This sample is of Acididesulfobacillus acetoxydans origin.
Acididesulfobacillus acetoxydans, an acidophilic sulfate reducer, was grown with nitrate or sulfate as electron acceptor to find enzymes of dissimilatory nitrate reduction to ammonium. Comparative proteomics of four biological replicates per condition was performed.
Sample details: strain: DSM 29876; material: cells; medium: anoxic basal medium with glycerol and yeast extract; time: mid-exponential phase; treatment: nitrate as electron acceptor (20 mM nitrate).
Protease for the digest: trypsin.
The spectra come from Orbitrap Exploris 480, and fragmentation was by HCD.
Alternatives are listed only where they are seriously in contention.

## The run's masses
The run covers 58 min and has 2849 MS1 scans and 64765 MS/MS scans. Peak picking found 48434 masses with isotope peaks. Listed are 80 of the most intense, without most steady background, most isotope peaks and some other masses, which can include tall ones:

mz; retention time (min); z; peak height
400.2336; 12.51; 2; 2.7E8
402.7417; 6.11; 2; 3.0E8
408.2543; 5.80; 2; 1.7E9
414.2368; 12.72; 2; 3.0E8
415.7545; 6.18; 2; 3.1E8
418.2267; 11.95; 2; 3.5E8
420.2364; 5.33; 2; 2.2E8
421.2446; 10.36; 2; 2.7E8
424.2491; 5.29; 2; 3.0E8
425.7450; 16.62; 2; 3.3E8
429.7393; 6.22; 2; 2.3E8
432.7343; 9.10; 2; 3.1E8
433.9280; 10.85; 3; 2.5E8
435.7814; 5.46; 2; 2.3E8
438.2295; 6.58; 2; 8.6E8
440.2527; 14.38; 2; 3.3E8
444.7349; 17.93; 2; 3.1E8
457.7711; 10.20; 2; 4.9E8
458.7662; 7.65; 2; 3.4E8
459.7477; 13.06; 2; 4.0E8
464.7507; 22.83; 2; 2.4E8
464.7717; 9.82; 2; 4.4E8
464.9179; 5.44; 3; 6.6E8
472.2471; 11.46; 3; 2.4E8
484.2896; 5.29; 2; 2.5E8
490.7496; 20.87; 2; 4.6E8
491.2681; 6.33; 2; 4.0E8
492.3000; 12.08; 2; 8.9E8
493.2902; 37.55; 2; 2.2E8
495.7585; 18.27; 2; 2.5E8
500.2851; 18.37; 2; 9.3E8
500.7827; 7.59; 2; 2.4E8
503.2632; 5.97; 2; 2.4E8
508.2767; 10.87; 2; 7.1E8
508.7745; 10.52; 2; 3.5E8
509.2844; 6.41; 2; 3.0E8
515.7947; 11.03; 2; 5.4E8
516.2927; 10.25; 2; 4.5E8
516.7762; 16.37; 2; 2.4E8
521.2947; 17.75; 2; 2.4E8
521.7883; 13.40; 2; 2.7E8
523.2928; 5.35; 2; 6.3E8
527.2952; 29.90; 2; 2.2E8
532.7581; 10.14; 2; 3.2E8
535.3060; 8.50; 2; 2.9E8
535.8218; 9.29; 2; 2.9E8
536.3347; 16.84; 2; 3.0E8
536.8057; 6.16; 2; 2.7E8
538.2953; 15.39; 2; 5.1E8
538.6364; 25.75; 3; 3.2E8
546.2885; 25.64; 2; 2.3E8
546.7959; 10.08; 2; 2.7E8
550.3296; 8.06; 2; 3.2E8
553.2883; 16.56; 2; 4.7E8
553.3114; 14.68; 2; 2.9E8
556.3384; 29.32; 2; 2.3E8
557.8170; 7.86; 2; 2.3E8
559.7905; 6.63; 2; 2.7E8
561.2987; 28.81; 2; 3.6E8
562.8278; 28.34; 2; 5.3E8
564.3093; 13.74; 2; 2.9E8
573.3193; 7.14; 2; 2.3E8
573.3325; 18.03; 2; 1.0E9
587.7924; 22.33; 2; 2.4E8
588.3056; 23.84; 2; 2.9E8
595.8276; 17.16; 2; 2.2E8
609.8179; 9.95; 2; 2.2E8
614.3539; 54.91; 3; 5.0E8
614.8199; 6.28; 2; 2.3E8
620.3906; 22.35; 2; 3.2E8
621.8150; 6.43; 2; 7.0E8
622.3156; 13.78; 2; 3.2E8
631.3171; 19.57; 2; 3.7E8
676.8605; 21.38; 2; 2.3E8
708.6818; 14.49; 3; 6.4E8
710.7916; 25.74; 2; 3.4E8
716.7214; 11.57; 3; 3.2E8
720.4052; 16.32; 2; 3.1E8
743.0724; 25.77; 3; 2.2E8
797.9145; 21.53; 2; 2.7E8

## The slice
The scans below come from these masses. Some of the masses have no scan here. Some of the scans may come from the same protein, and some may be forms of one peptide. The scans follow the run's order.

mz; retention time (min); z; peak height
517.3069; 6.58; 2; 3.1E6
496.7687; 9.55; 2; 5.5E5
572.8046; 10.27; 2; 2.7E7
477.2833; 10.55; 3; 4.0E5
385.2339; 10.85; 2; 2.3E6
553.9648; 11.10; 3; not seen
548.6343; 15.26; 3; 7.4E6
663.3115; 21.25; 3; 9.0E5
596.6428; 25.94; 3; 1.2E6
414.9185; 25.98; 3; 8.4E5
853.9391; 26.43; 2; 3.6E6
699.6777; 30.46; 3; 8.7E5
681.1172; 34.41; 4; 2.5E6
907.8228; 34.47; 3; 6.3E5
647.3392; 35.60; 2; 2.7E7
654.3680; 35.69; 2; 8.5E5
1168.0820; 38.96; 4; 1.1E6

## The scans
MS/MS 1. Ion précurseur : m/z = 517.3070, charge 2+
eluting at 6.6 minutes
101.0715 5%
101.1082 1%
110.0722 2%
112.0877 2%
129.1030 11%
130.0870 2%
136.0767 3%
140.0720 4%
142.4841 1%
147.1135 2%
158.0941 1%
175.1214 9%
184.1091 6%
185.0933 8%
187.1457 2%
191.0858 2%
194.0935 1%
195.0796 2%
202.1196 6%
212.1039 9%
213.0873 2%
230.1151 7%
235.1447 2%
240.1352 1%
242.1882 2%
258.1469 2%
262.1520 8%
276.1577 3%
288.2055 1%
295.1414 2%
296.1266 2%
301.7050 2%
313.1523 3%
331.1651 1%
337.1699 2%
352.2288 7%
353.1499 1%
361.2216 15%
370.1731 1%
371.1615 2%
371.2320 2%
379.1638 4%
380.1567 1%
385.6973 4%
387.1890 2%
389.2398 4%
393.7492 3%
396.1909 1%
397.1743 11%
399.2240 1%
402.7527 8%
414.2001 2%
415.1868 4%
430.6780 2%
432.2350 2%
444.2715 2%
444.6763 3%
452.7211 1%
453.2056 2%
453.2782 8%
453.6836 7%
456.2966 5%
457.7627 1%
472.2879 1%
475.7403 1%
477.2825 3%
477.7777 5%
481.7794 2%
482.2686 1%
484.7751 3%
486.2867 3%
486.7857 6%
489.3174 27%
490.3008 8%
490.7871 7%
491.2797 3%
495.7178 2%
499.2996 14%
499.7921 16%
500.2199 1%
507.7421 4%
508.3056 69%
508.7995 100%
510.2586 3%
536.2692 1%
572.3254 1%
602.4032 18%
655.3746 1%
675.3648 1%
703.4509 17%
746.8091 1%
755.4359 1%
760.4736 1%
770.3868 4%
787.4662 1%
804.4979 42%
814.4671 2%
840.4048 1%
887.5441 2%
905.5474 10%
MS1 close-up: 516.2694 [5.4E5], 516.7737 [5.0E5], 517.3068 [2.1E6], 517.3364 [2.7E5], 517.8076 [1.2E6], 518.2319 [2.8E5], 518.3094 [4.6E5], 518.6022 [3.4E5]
Plausible peptides:
#1 QTTTLKVSR | secure
Source protein: Dihydroxy-acid dehydratase (ilvD, A0A8S0VX72)
Fragment matches:
y(1)	175.1214
y(2)	262.1520
y(3)	361.2216
y(4)	489.3174
y(5)	602.4032
y(5)^2	301.7050
y(6)	703.4509
y(6)^2	352.2288
y(7)	804.4979
y(7)^2	402.7527
y(8)	905.5474
y(8)^2	453.2782
b(2)	230.1151
b(3)	331.1651
y(1)-NH3	158.0941
y(4)-NH3	472.2879
y(7)-NH3	787.4662
y(7)-H2O^2	393.7492
y(8)-H2O	887.5441
y(8)-H2O^2	444.2715
b(2)-H2O	212.1039
b(2)-NH3	213.0873
b(3)-H2O	313.1523
b(4)-H2O	414.2001
b(4)-NH3	415.1868
b(7)-NH3	755.4359
a(1)	101.0715
a(2)	202.1196
p-H2O^2	508.3056
int(LK)	242.1882
imm. K	101.1082
imm. R-NH3	112.0877

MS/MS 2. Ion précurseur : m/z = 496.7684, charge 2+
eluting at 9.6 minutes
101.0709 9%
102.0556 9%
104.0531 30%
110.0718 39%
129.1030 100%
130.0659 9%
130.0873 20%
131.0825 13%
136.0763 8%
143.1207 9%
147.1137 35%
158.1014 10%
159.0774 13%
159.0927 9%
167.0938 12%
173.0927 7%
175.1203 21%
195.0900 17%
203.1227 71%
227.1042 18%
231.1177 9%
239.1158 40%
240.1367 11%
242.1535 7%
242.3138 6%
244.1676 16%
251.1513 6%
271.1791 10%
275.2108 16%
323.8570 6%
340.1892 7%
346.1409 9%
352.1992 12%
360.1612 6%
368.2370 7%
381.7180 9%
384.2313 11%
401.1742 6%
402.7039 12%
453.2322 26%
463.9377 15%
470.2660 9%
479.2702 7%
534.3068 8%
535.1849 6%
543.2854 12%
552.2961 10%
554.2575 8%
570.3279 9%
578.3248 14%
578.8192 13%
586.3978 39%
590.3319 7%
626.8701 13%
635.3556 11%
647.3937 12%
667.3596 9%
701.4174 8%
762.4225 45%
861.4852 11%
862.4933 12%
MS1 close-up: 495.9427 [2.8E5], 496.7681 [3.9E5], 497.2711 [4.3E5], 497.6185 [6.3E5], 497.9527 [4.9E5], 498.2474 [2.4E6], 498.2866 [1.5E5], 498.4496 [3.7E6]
Plausible peptides:
#1 MVDMIQKK | secure
Source protein: Pyrimidine-nucleoside phosphorylase (DEACI_1291, A0A8S0W2D9)
Fragment matches:
y(1)	147.1137
y(2)	275.2108
y(5)	647.3937
y(6)	762.4225
y(6)^2	381.7180
y(7)	861.4852
b(2)	231.1177
b(3)	346.1409
y(1)-H2O	129.1030
y(1)-NH3	130.0873
a(2)	203.1227
int(DMI)	360.1612
imm. Q	101.0709
imm. M	104.0531
y(7) iso1	862.4933

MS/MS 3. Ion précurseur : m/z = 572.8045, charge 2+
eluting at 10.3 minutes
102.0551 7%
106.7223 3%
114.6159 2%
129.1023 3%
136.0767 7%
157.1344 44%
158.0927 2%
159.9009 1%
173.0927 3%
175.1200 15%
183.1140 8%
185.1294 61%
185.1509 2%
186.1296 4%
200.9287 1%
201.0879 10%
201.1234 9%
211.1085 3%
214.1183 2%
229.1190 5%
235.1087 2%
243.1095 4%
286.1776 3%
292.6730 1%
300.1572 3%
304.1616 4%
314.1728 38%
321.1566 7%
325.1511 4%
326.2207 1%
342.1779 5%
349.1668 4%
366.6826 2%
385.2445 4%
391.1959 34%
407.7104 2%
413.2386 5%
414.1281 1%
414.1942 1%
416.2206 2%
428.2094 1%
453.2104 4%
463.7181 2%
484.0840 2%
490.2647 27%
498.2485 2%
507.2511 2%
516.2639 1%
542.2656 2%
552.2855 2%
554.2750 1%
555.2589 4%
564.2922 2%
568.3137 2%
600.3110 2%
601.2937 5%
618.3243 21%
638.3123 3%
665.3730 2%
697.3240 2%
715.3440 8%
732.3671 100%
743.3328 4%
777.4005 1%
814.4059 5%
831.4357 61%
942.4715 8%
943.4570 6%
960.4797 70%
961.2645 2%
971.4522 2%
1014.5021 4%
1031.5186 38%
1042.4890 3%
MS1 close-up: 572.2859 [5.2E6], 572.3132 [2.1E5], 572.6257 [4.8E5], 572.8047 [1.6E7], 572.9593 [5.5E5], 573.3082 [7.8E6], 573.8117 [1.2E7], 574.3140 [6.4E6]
Plausible peptides:
#1 LAEVNQVSER | secure
Source protein: Dihydroxy-acid dehydratase (ilvD, A0A8S0VX72)
Fragment matches:
y(1)	175.1200
y(2)	304.1616
y(3)	391.1959
y(4)	490.2647
y(5)	618.3243
y(6)	732.3671
y(7)	831.4357
y(7)^2	416.2206
y(8)	960.4797
y(9)	1031.5186
y(9)^2	516.2639
b(2)	185.1294
b(3)	314.1728
b(4)	413.2386
y(1)-NH3	158.0927
y(5)-H2O	600.3110
y(5)-NH3	601.2937
y(6)-NH3	715.3440
y(7)-NH3	814.4059
y(7)-NH3^2	407.7104
y(8)-H2O	942.4715
y(8)-NH3	943.4570
b(6)-NH3	638.3123
a(2)	157.1344
a(3)	286.1776
a(4)	385.2445
p-NH3^2	564.2922
int(AE-CO)	173.0927
int(AE)	201.0879
int(EV-CO)	201.1234
int(EV-H2O)	211.1085
int(VN)	214.1183
int(EV)	229.1190
int(NQ)	243.1095
int(AEV)	300.1572
int(VNQ)	342.1779
imm. E	102.0551

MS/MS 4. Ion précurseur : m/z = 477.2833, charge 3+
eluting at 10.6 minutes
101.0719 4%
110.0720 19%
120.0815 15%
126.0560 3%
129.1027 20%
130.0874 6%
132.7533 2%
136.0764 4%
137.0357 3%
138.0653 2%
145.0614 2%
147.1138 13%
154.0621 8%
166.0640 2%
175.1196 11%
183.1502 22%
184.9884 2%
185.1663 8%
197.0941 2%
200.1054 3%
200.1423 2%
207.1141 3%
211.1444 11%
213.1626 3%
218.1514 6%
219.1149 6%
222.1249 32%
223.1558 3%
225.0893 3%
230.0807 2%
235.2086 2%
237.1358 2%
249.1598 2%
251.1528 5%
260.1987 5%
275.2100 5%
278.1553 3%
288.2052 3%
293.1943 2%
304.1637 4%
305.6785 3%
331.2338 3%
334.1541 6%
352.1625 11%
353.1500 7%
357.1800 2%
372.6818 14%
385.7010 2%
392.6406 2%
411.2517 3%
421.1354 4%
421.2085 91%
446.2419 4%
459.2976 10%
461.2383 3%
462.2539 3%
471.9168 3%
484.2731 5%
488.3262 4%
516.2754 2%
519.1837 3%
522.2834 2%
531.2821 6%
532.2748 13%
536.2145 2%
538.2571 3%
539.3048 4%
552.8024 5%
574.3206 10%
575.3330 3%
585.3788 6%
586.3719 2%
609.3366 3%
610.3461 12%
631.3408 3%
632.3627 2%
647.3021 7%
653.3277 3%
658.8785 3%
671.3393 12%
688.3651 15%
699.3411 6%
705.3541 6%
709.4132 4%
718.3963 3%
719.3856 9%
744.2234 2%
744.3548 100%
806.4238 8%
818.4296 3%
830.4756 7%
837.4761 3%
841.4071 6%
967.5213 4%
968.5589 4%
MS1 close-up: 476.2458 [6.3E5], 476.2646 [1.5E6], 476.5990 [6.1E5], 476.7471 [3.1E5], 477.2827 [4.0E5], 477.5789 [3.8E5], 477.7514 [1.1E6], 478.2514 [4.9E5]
Plausible peptides:
#1 IVIHHSASPTVLR | probable
Source protein: Animal peptidoglycan recognition proteins homologous to Bacteriophage T3 lysozyme (DEACI_2075, A0A8S0VYL6)
Fragment matches:
y(1)	175.1196
y(2)	288.2052
y(4)	488.3262
y(5)	585.3788
y(5)^2	293.1943
y(8)	830.4756
y(9)	967.5213
y(9)^2	484.2731
y(10)^2	552.8024
y(11)^2	609.3366
y(12)^2	658.8785
b(2)	213.1626
b(10)^2	522.2834
a(2)	185.1663
imm. H	110.0720
Likely interfering peptide: LPPDVEER (2+), giving b(2) 211.1444, y(2) 304.1637, y(4) 532.2748, y(5) 647.3021, y(6) 744.3548, y(7) 841.4071

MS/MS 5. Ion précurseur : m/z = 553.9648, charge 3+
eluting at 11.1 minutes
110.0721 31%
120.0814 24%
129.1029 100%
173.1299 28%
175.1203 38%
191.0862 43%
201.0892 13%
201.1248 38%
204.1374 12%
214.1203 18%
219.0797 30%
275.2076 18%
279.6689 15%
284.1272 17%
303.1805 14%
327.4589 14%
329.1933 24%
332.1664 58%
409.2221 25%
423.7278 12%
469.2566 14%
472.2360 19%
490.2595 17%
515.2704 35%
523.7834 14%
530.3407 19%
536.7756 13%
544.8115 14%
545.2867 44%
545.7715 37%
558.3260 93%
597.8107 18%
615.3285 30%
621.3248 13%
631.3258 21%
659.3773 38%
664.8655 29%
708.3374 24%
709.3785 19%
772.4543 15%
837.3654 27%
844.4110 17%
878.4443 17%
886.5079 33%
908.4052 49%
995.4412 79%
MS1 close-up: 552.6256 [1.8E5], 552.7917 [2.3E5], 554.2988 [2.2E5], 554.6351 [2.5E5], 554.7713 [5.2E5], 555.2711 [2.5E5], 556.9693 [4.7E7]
Plausible peptides:
#1 M[Oxidation]AIVGQSANLTPADKK | secure
Source protein: Pyrimidine-nucleoside phosphorylase (DEACI_1291, A0A8S0W2D9)
Fragment matches:
y(2)	275.2076
y(5)	558.3260
y(5)^2	279.6689
y(6)	659.3773
y(7)	772.4543
y(8)	886.5079
y(12)^2	615.3285
y(13)^2	664.8655
b(2)	219.0797
b(3)	332.1664
y(1)-H2O	129.1029
a(2)	191.0862
int(PAD)	284.1272

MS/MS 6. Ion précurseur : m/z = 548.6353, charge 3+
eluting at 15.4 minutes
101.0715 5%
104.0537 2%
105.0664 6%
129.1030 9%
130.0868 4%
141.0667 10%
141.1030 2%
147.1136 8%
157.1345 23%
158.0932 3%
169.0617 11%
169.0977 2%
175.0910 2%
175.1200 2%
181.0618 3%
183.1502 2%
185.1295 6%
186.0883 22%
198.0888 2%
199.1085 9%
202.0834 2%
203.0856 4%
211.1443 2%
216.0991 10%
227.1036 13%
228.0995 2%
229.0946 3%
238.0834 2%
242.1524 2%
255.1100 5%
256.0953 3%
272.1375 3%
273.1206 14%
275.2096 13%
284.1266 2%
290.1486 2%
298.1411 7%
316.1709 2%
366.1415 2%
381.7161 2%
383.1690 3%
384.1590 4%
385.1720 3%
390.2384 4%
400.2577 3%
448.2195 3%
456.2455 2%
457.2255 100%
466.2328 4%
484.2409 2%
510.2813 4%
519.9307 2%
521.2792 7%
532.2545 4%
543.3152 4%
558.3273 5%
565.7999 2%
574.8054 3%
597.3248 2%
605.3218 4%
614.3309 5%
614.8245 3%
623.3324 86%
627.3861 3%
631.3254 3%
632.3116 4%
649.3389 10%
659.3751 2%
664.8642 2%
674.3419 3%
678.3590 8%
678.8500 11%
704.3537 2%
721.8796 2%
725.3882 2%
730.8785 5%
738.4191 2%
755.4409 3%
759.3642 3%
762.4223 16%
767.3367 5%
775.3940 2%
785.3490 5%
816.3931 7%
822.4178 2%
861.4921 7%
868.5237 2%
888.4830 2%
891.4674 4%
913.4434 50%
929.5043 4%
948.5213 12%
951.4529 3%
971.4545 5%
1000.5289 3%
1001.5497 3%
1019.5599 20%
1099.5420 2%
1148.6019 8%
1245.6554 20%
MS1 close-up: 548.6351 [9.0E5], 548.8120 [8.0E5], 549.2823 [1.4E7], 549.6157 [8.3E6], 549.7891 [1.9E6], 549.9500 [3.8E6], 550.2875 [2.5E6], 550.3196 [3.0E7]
Against scan 5, the neutral mass is about 15.99 Da lighter. Recurring here: scan 5's y(2), y(5), y(6) and y(13)^2. Shifted by that mass: that scan's b(2) to 203.0856, b(3) to 316.1709.
Plausible peptides:
#1 MAIVGQSANLTPADKK | probable
Source protein: Pyrimidine-nucleoside phosphorylase (DEACI_1291, A0A8S0W2D9)
Fragment matches:
y(1)	147.1136
y(2)	275.2096
y(3)	390.2384
y(5)	558.3273
y(6)	659.3751
y(13)^2	664.8642
b(2)	203.0856
b(3)	316.1709
y(1)-H2O	129.1030
y(1)-NH3	130.0868
y(7)-NH3	755.4409
a(2)	175.0910
imm. Q	101.0715
imm. M	104.0537
Likely interfering peptide: ANSQPEASVLQMDKK (3+), giving b(2) 186.0883, b(3) 273.1206, y(4) 521.2792, y(5) 649.3389, y(6) 762.4223, b(8) 785.3490, y(7) 861.4921, y(8) 948.5213, y(9) 1019.5599, y(10) 1148.6019, y(11) 1245.6554

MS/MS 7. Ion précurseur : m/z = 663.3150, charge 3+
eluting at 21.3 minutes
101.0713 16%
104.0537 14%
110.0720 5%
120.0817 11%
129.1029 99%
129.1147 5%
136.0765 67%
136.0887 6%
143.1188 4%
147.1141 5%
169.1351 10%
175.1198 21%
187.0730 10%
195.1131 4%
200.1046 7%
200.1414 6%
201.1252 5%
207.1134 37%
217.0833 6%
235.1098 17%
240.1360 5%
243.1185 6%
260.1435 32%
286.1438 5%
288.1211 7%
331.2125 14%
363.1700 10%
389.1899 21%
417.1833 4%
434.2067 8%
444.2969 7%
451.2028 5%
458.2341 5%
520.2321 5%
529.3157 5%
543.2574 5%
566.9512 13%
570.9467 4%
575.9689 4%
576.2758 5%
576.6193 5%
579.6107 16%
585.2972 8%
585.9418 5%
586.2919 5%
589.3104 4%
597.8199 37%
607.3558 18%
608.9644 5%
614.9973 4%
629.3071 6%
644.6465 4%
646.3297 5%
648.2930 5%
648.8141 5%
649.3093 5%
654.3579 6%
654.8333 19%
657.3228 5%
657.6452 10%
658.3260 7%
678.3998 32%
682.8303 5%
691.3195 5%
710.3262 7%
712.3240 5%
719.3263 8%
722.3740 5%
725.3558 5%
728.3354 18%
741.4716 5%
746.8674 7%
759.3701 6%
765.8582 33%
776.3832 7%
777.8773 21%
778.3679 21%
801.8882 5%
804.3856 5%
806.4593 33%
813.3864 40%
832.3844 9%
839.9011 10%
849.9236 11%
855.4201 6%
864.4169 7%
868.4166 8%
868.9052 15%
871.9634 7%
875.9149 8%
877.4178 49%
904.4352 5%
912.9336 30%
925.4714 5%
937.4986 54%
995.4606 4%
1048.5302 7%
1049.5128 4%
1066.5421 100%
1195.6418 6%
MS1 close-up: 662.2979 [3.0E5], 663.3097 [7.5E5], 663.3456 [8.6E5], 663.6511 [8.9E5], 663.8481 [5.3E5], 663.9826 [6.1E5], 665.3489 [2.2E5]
Plausible peptides:
#1 YAQAVQSAAQGAAFKPVGEG with a calcium ion in place of two protons (+37.947 Da); the site is not settled | outside chance
Source protein: Dihydroxy-acid dehydratase (ilvD, A0A8S0VX72), if the peptide is right
Fragment matches:
y(15)^2	728.3354
y(16)^2	777.8773
y(17)^2	813.3864
y(18)^2	877.4178
y(19)^2	912.9336
y(19)^3	608.9644
b(2)	235.1098
b(3)	363.1700
b(4)	434.2067
y(12)-H2O^2	576.2758
y(15)-H2O^2	719.3263
y(17)-H2O^2	804.3856
y(18)-H2O^2	868.4166
y(18)-NH3^2	868.9052
y(19)-NH3^2	904.4352
b(4)-NH3	417.1833
a(2)	207.1134
p-H2O^3	657.3228
p-NH3^3	657.6452
int(GAA)	200.1046
imm. Q	101.0713
imm. F	120.0817
imm. Y	136.0765

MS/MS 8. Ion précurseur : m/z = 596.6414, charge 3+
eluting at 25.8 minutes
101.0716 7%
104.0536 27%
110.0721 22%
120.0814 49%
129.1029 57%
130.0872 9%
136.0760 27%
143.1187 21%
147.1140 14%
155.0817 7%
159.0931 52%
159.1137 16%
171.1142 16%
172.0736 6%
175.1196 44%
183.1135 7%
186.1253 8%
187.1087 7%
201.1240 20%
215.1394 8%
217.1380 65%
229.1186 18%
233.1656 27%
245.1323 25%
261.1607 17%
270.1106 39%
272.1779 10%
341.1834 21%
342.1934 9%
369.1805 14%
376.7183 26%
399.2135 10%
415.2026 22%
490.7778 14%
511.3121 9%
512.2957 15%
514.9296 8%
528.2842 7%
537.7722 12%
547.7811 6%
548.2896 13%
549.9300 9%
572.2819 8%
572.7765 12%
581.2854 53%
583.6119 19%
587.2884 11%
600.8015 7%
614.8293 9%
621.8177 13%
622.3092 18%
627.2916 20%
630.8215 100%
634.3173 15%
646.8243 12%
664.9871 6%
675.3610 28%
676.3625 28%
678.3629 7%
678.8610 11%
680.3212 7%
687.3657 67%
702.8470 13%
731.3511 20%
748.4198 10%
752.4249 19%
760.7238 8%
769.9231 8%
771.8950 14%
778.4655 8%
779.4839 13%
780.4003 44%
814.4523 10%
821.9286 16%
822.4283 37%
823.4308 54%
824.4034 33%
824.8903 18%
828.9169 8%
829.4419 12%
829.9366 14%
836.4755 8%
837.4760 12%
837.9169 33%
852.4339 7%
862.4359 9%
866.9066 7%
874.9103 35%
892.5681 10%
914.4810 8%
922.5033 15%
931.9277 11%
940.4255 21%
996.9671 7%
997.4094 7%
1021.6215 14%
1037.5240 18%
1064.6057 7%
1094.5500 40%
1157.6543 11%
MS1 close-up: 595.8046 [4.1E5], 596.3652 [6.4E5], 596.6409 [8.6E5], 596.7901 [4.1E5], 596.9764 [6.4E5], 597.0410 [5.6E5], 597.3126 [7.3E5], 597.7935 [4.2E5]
Plausible peptides:
#1 LDWLVSAEEEERRR | secure
Source protein: Dihydroxy-acid dehydratase (ilvD, A0A8S0VX72)
Fragment matches:
y(1)	175.1196
y(8)^2	537.7722
y(9)^2	581.2854
y(10)^2	630.8215
y(11)^2	687.3657
y(12)^2	780.4003
y(13)^2	837.9169
b(2)	229.1186
b(3)	415.2026
b(4)	528.2842
y(9)-H2O^2	572.2819
y(9)-NH3^2	572.7765
y(10)-H2O^2	621.8177
y(10)-NH3^2	622.3092
y(11)-H2O^2	678.3629
y(12)-NH3^2	771.8950
y(13)-H2O^2	828.9169
a(2)	201.1240
imm. W	159.0931

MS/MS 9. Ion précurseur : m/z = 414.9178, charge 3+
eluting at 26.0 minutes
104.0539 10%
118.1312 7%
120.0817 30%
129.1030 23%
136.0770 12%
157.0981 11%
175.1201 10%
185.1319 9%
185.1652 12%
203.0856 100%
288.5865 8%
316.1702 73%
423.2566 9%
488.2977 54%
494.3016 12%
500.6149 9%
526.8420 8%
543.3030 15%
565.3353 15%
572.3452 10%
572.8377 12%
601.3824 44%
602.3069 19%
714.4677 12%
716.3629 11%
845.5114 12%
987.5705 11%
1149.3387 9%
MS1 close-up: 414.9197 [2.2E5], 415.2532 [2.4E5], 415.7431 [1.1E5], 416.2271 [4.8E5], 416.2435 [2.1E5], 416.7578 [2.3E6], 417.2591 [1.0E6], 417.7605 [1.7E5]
Plausible peptides:
#1 VGVAAMLLGAGRK | secure
Source protein: Pyrimidine-nucleoside phosphorylase (DEACI_1291, A0A8S0W2D9)
Fragment matches:
y(5)	488.2977
y(6)	601.3824
y(7)	714.4677
y(8)	845.5114
y(8)^2	423.2566
y(10)	987.5705
y(10)^2	494.3016
y(12)^2	572.3452
b(2)	157.0981
a(2)	129.1030
int(AML)	316.1702
imm. M	104.0539

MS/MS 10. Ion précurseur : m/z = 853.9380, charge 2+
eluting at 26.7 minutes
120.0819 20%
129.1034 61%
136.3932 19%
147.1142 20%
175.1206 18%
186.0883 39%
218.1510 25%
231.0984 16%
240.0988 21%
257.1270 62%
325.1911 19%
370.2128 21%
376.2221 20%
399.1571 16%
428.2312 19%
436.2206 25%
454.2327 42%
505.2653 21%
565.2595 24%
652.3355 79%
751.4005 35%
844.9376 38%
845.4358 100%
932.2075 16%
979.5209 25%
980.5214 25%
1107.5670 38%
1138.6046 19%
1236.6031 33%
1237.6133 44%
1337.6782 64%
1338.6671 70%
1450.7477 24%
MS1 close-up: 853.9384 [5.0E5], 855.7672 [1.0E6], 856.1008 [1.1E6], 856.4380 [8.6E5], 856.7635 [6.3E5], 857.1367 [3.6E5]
Plausible peptides:
#1 QGALTEQDLVFEGTAK | secure
Source protein: Dihydroxy-acid dehydratase (ilvD, A0A8S0VX72)
Fragment matches:
y(1)	147.1142
y(2)	218.1510
y(4)	376.2221
y(5)	505.2653
y(6)	652.3355
y(7)	751.4005
y(9)	979.5209
y(10)	1107.5670
y(11)	1236.6031
y(12)	1337.6782
y(13)	1450.7477
b(2)	186.0883
b(3)	257.1270
b(4)	370.2128
y(1)-H2O	129.1034
b(3)-NH3	240.0988
b(5)-NH3	454.2327
p-H2O^2	844.9376
p-NH3^2	845.4358
int(TE)	231.0984
imm. F	120.0819
y(9) iso1	980.5214
y(11) iso1	1237.6133

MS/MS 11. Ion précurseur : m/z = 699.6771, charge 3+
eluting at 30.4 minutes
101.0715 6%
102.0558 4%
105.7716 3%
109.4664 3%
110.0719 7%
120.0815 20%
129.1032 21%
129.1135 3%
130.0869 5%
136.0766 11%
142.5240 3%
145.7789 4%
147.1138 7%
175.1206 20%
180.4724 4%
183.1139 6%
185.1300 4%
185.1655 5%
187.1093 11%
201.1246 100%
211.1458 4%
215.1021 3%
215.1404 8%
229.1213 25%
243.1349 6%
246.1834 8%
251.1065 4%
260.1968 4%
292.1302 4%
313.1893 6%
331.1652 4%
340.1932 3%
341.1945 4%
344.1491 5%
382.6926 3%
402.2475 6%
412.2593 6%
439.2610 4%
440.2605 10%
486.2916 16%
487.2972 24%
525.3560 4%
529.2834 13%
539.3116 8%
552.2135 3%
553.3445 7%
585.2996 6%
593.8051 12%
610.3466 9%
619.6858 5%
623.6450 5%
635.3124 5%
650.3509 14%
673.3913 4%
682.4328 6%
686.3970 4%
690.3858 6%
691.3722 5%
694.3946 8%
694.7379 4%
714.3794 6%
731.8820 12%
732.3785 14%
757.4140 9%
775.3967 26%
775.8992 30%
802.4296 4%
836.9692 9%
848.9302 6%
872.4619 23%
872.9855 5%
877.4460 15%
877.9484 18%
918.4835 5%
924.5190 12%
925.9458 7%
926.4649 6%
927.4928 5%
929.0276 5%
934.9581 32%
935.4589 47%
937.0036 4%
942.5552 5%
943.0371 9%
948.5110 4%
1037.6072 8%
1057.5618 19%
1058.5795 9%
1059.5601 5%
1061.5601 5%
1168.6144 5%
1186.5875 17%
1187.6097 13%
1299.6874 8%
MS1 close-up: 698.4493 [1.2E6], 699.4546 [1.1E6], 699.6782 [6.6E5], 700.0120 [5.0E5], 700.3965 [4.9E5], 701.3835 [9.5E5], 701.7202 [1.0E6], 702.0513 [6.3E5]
Plausible peptides:
#1 DLDGFSYIEGKDFAHLNR | secure
Source protein: Glucose-6-phosphate isomerase (pgi, A0A8S0VWD8)
Fragment matches:
y(1)	175.1206
y(3)	402.2475
y(4)	539.3116
y(5)	610.3466
y(6)	757.4140
y(9)	1057.5618
y(9)^2	529.2834
y(10)	1186.5875
y(10)^2	593.8051
y(11)	1299.6874
y(11)^2	650.3509
y(12)^2	731.8820
y(13)^2	775.3967
y(14)^2	848.9302
y(15)^2	877.4460
y(16)^2	934.9581
y(16)^3	623.6450
b(2)	229.1213
b(3)	344.1491
y(10)-NH3^2	585.2996
y(16)-H2O^2	925.9458
a(2)	201.1246
int(IE-CO)	215.1404
int(IE)	243.1349
int(SY)	251.1065
int(GFS)	292.1302
imm. E	102.0558
imm. H	110.0719
imm. F	120.0815
imm. R	129.1135
imm. Y	136.0766
y(12)^2 iso1	732.3785
y(13)^2 iso1	775.8992
y(15)^2 iso1	877.9484
y(16)^2 iso1	935.4589

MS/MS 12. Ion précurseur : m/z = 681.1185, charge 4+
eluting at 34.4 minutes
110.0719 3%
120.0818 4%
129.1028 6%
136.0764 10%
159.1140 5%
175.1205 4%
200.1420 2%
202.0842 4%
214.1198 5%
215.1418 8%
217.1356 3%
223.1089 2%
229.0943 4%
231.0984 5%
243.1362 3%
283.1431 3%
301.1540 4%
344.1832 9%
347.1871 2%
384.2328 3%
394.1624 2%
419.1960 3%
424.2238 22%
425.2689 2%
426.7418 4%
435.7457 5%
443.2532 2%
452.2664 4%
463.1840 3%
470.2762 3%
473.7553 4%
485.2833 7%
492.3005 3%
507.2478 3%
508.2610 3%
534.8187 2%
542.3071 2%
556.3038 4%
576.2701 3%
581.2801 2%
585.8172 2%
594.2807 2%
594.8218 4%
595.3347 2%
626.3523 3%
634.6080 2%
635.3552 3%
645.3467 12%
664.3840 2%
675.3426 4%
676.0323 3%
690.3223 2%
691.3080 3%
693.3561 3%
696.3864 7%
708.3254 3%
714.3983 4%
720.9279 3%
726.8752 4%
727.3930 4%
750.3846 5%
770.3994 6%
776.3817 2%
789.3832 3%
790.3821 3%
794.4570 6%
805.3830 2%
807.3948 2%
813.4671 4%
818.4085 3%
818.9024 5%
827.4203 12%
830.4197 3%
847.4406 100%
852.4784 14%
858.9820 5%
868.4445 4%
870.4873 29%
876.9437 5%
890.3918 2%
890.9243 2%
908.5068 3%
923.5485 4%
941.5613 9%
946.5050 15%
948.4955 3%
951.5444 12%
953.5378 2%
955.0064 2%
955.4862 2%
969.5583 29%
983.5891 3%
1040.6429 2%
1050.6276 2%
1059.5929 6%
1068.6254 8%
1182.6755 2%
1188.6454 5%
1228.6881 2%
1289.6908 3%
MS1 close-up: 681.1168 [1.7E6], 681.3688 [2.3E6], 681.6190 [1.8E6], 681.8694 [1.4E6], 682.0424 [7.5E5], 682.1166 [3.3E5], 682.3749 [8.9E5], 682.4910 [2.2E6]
Plausible peptides:
#1 EIARPFVGVVNSYTELVPGHMHLR | secure
Source protein: Dihydroxy-acid dehydratase (ilvD, A0A8S0VX72)
Fragment matches:
y(1)	175.1205
y(3)	425.2689
y(4)	556.3038
y(5)	693.3561
y(5)^2	347.1871
y(6)	750.3846
y(7)	847.4406
y(7)^2	424.2238
y(8)	946.5050
y(8)^2	473.7553
y(9)	1059.5929
y(10)	1188.6454
y(10)^2	594.8218
y(11)	1289.6908
y(11)^2	645.3467
y(12)^2	726.8752
y(13)^2	770.3994
y(14)^2	827.4203
y(15)^2	876.9437
y(17)^2	955.0064
b(2)	243.1362
b(4)	470.2762
b(6)	714.3983
b(7)	813.4671
b(8)	870.4873
b(8)^2	435.7457
b(9)	969.5583
b(9)^2	485.2833
b(10)	1068.6254
b(10)^2	534.8187
b(11)	1182.6755
b(12)^2	635.3552
y(7)-NH3	830.4197
y(10)-H2O^2	585.8172
y(14)-H2O^2	818.4085
y(14)-NH3^2	818.9024
y(15)-NH3^2	868.4445
b(4)-H2O	452.2664
b(6)-H2O	696.3864
b(8)-H2O	852.4784
b(8)-H2O^2	426.7418
b(9)-H2O	951.5444
b(10)-H2O	1050.6276
b(12)-H2O^2	626.3523
a(2)	215.1418
a(9)	941.5613
int(NS)	202.0842
int(VN)	214.1198
int(TE)	231.0984
int(VNS-H2O)	283.1431
int(VNS)	301.1540
int(TEL)	344.1832
int(YTE)	394.1624
int(TELV)	443.2532
int(YTEL)	507.2478
imm. H	110.0719
imm. F	120.0818
imm. Y	136.0764

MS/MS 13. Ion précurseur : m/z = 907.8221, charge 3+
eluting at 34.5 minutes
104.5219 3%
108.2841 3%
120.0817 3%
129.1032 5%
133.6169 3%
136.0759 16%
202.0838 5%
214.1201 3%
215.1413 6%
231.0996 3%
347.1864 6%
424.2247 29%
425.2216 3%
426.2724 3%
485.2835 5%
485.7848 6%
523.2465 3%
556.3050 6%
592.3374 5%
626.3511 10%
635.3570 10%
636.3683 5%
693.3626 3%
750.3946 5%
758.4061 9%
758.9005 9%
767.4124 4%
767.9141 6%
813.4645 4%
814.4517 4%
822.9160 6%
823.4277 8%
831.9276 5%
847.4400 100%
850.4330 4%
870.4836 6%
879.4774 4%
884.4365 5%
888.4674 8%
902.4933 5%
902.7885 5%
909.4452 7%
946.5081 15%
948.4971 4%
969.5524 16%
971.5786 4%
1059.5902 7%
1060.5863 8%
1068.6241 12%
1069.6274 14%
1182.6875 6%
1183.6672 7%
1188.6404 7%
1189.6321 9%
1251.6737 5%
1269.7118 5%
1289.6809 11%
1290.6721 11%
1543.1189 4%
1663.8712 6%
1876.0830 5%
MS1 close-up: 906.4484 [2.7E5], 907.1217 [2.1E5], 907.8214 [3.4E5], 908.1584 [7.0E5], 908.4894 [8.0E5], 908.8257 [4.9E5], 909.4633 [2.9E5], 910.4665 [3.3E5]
The same neutral mass as scan 12, at another charge and at about the same time. Recurring here: that scan's y(5)^2, y(6), y(7), y(7)^2, y(8), y(9), y(10) and y(11).
Plausible peptides:
#1 EIARPFVGVVNSYTELVPGHMHLR | secure
Source protein: Dihydroxy-acid dehydratase (ilvD, A0A8S0VX72)
Fragment matches:
y(4)	556.3050
y(5)	693.3626
y(5)^2	347.1864
y(6)	750.3946
y(7)	847.4400
y(7)^2	424.2247
y(8)	946.5081
y(9)	1059.5902
y(10)	1188.6404
y(11)	1289.6809
b(7)	813.4645
b(8)	870.4836
b(9)	969.5524
b(9)^2	485.2835
b(10)	1068.6241
b(12)	1269.7118
b(12)^2	635.3570
b(14)^2	767.4124
b(15)^2	831.9276
b(16)^2	888.4674
b(12)-H2O	1251.6737
b(12)-H2O^2	626.3511
b(14)-H2O^2	758.4061
b(14)-NH3^2	758.9005
b(15)-H2O^2	822.9160
b(15)-NH3^2	823.4277
b(16)-H2O^2	879.4774
a(2)	215.1413
int(NS)	202.0838
int(VN)	214.1201
int(TE)	231.0996
imm. F	120.0817
imm. Y	136.0759
b(9)^2 iso1	485.7848
b(14)^2 iso1	767.9141
y(9) iso1	1060.5863
b(10) iso1	1069.6274

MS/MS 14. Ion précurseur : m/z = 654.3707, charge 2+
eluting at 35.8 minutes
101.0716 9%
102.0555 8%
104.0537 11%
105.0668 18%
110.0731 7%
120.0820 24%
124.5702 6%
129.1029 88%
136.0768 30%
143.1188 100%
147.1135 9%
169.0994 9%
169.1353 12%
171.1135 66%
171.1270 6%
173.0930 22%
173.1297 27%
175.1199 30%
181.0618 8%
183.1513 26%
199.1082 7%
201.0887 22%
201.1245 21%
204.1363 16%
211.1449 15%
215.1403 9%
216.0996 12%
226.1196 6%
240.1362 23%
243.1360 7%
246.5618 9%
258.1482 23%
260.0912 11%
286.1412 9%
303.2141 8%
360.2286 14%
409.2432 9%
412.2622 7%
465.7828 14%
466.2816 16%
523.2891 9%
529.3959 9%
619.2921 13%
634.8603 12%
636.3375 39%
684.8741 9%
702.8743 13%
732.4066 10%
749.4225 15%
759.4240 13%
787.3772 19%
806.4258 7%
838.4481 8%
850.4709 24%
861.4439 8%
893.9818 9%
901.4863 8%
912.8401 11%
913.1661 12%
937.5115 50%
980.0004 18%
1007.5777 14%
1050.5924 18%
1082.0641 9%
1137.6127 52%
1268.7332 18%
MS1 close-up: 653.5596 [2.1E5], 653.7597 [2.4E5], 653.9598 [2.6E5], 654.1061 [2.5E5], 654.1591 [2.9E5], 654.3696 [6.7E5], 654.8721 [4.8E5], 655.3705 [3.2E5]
Plausible peptides:
#1 AVSLSTIFEGVGK | secure
Source protein: Dihydroxy-acid dehydratase (ilvD, A0A8S0VX72)
Fragment matches:
y(1)	147.1135
y(2)	204.1363
y(4)	360.2286
y(6)	636.3375
y(7)	749.4225
y(8)	850.4709
y(9)	937.5115
y(10)	1050.5924
y(11)	1137.6127
b(2)	171.1135
b(3)	258.1482
y(1)-H2O	129.1029
y(7)-NH3	732.4066
b(3)-H2O	240.1362
a(2)	143.1188
int(SL-CO)	173.1297
int(SL)	201.1245
int(TI)	215.1403
int(EGV)	286.1412
imm. E	102.0555
imm. F	120.0820

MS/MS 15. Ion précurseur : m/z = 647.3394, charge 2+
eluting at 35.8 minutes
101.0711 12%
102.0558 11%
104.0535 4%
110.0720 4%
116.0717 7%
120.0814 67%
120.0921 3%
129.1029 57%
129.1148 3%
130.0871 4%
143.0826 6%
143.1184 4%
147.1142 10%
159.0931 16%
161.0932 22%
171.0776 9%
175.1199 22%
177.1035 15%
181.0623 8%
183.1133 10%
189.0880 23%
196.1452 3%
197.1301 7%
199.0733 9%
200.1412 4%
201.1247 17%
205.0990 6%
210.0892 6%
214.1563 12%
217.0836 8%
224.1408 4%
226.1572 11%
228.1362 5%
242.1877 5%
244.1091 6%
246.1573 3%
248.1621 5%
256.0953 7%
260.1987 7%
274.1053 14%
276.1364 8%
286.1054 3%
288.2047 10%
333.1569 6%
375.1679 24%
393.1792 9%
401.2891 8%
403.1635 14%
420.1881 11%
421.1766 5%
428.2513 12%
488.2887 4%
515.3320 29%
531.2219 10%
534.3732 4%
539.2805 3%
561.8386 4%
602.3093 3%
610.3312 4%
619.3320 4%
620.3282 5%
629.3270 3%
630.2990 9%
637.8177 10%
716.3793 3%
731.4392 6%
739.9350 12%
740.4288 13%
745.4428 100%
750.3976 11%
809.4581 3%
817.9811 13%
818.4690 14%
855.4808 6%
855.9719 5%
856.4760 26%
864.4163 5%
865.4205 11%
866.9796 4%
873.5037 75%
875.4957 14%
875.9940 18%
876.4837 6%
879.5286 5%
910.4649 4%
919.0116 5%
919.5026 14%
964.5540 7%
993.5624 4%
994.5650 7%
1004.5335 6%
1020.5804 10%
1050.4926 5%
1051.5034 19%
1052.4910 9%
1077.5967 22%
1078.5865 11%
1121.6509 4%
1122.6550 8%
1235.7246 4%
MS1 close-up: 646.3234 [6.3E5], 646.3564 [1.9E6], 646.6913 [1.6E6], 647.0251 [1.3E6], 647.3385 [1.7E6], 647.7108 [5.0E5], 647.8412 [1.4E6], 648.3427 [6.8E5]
Plausible peptides:
#1 ESGFQVMNLLR | secure
Source protein: Dihydroxy-acid dehydratase (ilvD, A0A8S0VX72)
Fragment matches:
y(1)	175.1199
y(2)	288.2047
y(3)	401.2891
y(4)	515.3320
y(6)	745.4428
y(7)	873.5037
y(8)	1020.5804
y(9)	1077.5967
b(2)	217.0836
b(3)	274.1053
b(4)	421.1766
y(7)-NH3	856.4760
b(2)-H2O	199.0733
b(3)-H2O	256.0953
b(4)-H2O	403.1635
b(5)-H2O	531.2219
b(6)-H2O	630.2990
a(1)	102.0558
a(2)	189.0880
a(4)	393.1792
int(GF-CO)	177.1035
int(QV-CO)	200.1412
int(GF)	205.0990
int(QV)	228.1362
int(FQ)	276.1364
int(GFQ)	333.1569
int(SGFQ)	420.1881
imm. Q	101.0711
imm. M	104.0535
imm. F	120.0814
imm. R	129.1148
Likely interfering peptide: QLWNMMELAR (2+), giving y(2) 246.1573, y(4) 488.2887, y(5) 619.3320, y(7) 864.4163, y(8) 1050.4926

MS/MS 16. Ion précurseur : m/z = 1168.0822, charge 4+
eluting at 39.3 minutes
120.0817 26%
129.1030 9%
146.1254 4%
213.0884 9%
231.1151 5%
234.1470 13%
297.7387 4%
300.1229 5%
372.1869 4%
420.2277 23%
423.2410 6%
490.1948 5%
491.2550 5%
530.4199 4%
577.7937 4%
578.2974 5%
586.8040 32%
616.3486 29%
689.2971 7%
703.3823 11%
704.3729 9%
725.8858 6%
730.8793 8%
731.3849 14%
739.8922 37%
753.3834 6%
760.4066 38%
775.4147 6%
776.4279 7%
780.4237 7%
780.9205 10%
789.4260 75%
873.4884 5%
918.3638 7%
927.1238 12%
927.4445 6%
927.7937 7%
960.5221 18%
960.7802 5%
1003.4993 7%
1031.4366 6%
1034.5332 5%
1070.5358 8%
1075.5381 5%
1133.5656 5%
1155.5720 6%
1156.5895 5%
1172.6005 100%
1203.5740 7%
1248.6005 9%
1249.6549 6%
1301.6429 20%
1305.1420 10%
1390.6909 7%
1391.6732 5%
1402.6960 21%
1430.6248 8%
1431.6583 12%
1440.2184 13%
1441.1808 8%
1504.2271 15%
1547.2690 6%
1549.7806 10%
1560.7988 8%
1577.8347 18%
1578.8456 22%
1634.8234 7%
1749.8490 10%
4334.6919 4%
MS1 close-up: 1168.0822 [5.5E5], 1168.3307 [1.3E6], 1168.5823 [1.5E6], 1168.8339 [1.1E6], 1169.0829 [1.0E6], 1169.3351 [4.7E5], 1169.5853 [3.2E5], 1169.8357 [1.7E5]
Plausible peptides: not identified

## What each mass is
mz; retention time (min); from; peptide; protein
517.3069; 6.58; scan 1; QTTTLKVSR; ilvD
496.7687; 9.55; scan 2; MVDMIQKK; Pyrimidine-nucleoside phosphorylase (A0A8S0W2D9)
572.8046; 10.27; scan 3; LAEVNQVSER; ilvD
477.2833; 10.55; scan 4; IVIHHSASPTVLR; Animal peptidoglycan recognition proteins homologous to Bacteriophage T3 lysozyme (A0A8S0VYL6)
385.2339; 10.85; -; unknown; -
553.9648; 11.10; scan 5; M[Oxidation]AIVGQSANLTPADKK; Pyrimidine-nucleoside phosphorylase (A0A8S0W2D9)
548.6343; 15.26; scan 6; MAIVGQSANLTPADKK; Pyrimidine-nucleoside phosphorylase (A0A8S0W2D9)
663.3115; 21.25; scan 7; YAQAVQSAAQGAAFKPVGEG with a calcium ion in place of two protons (+37.947 Da); the site is not settled (only a guess); ilvD, if the peptide is right
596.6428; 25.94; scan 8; LDWLVSAEEEERRR; ilvD
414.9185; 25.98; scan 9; VGVAAMLLGAGRK; Pyrimidine-nucleoside phosphorylase (A0A8S0W2D9)
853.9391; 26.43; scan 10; QGALTEQDLVFEGTAK; ilvD
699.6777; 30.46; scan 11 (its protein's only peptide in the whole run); DLDGFSYIEGKDFAHLNR; pgi (rests on one peptide)
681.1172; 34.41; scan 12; EIARPFVGVVNSYTELVPGHMHLR; ilvD
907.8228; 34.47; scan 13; EIARPFVGVVNSYTELVPGHMHLR; ilvD
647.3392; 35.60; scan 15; ESGFQVMNLLR; ilvD
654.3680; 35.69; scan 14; AVSLSTIFEGVGK; ilvD
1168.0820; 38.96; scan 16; unknown; -

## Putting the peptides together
- Scans 1, 3, 8, 10, 12, 13, 14 and 15: 7 peptides of Dihydroxy-acid dehydratase (ilvD, A0A8S0VX72). These scans cover residues 39-62, 165-177, 241-251, 298-307, 400-415 and 518-540 of its 567 residues. Scan 7 may belong here too.
- Scans 2, 5, 6 and 9: 3 peptides of Pyrimidine-nucleoside phosphorylase (DEACI_1291, A0A8S0W2D9). These scans cover residues 3-10, 148-163 and 354-366 of its 433 residues.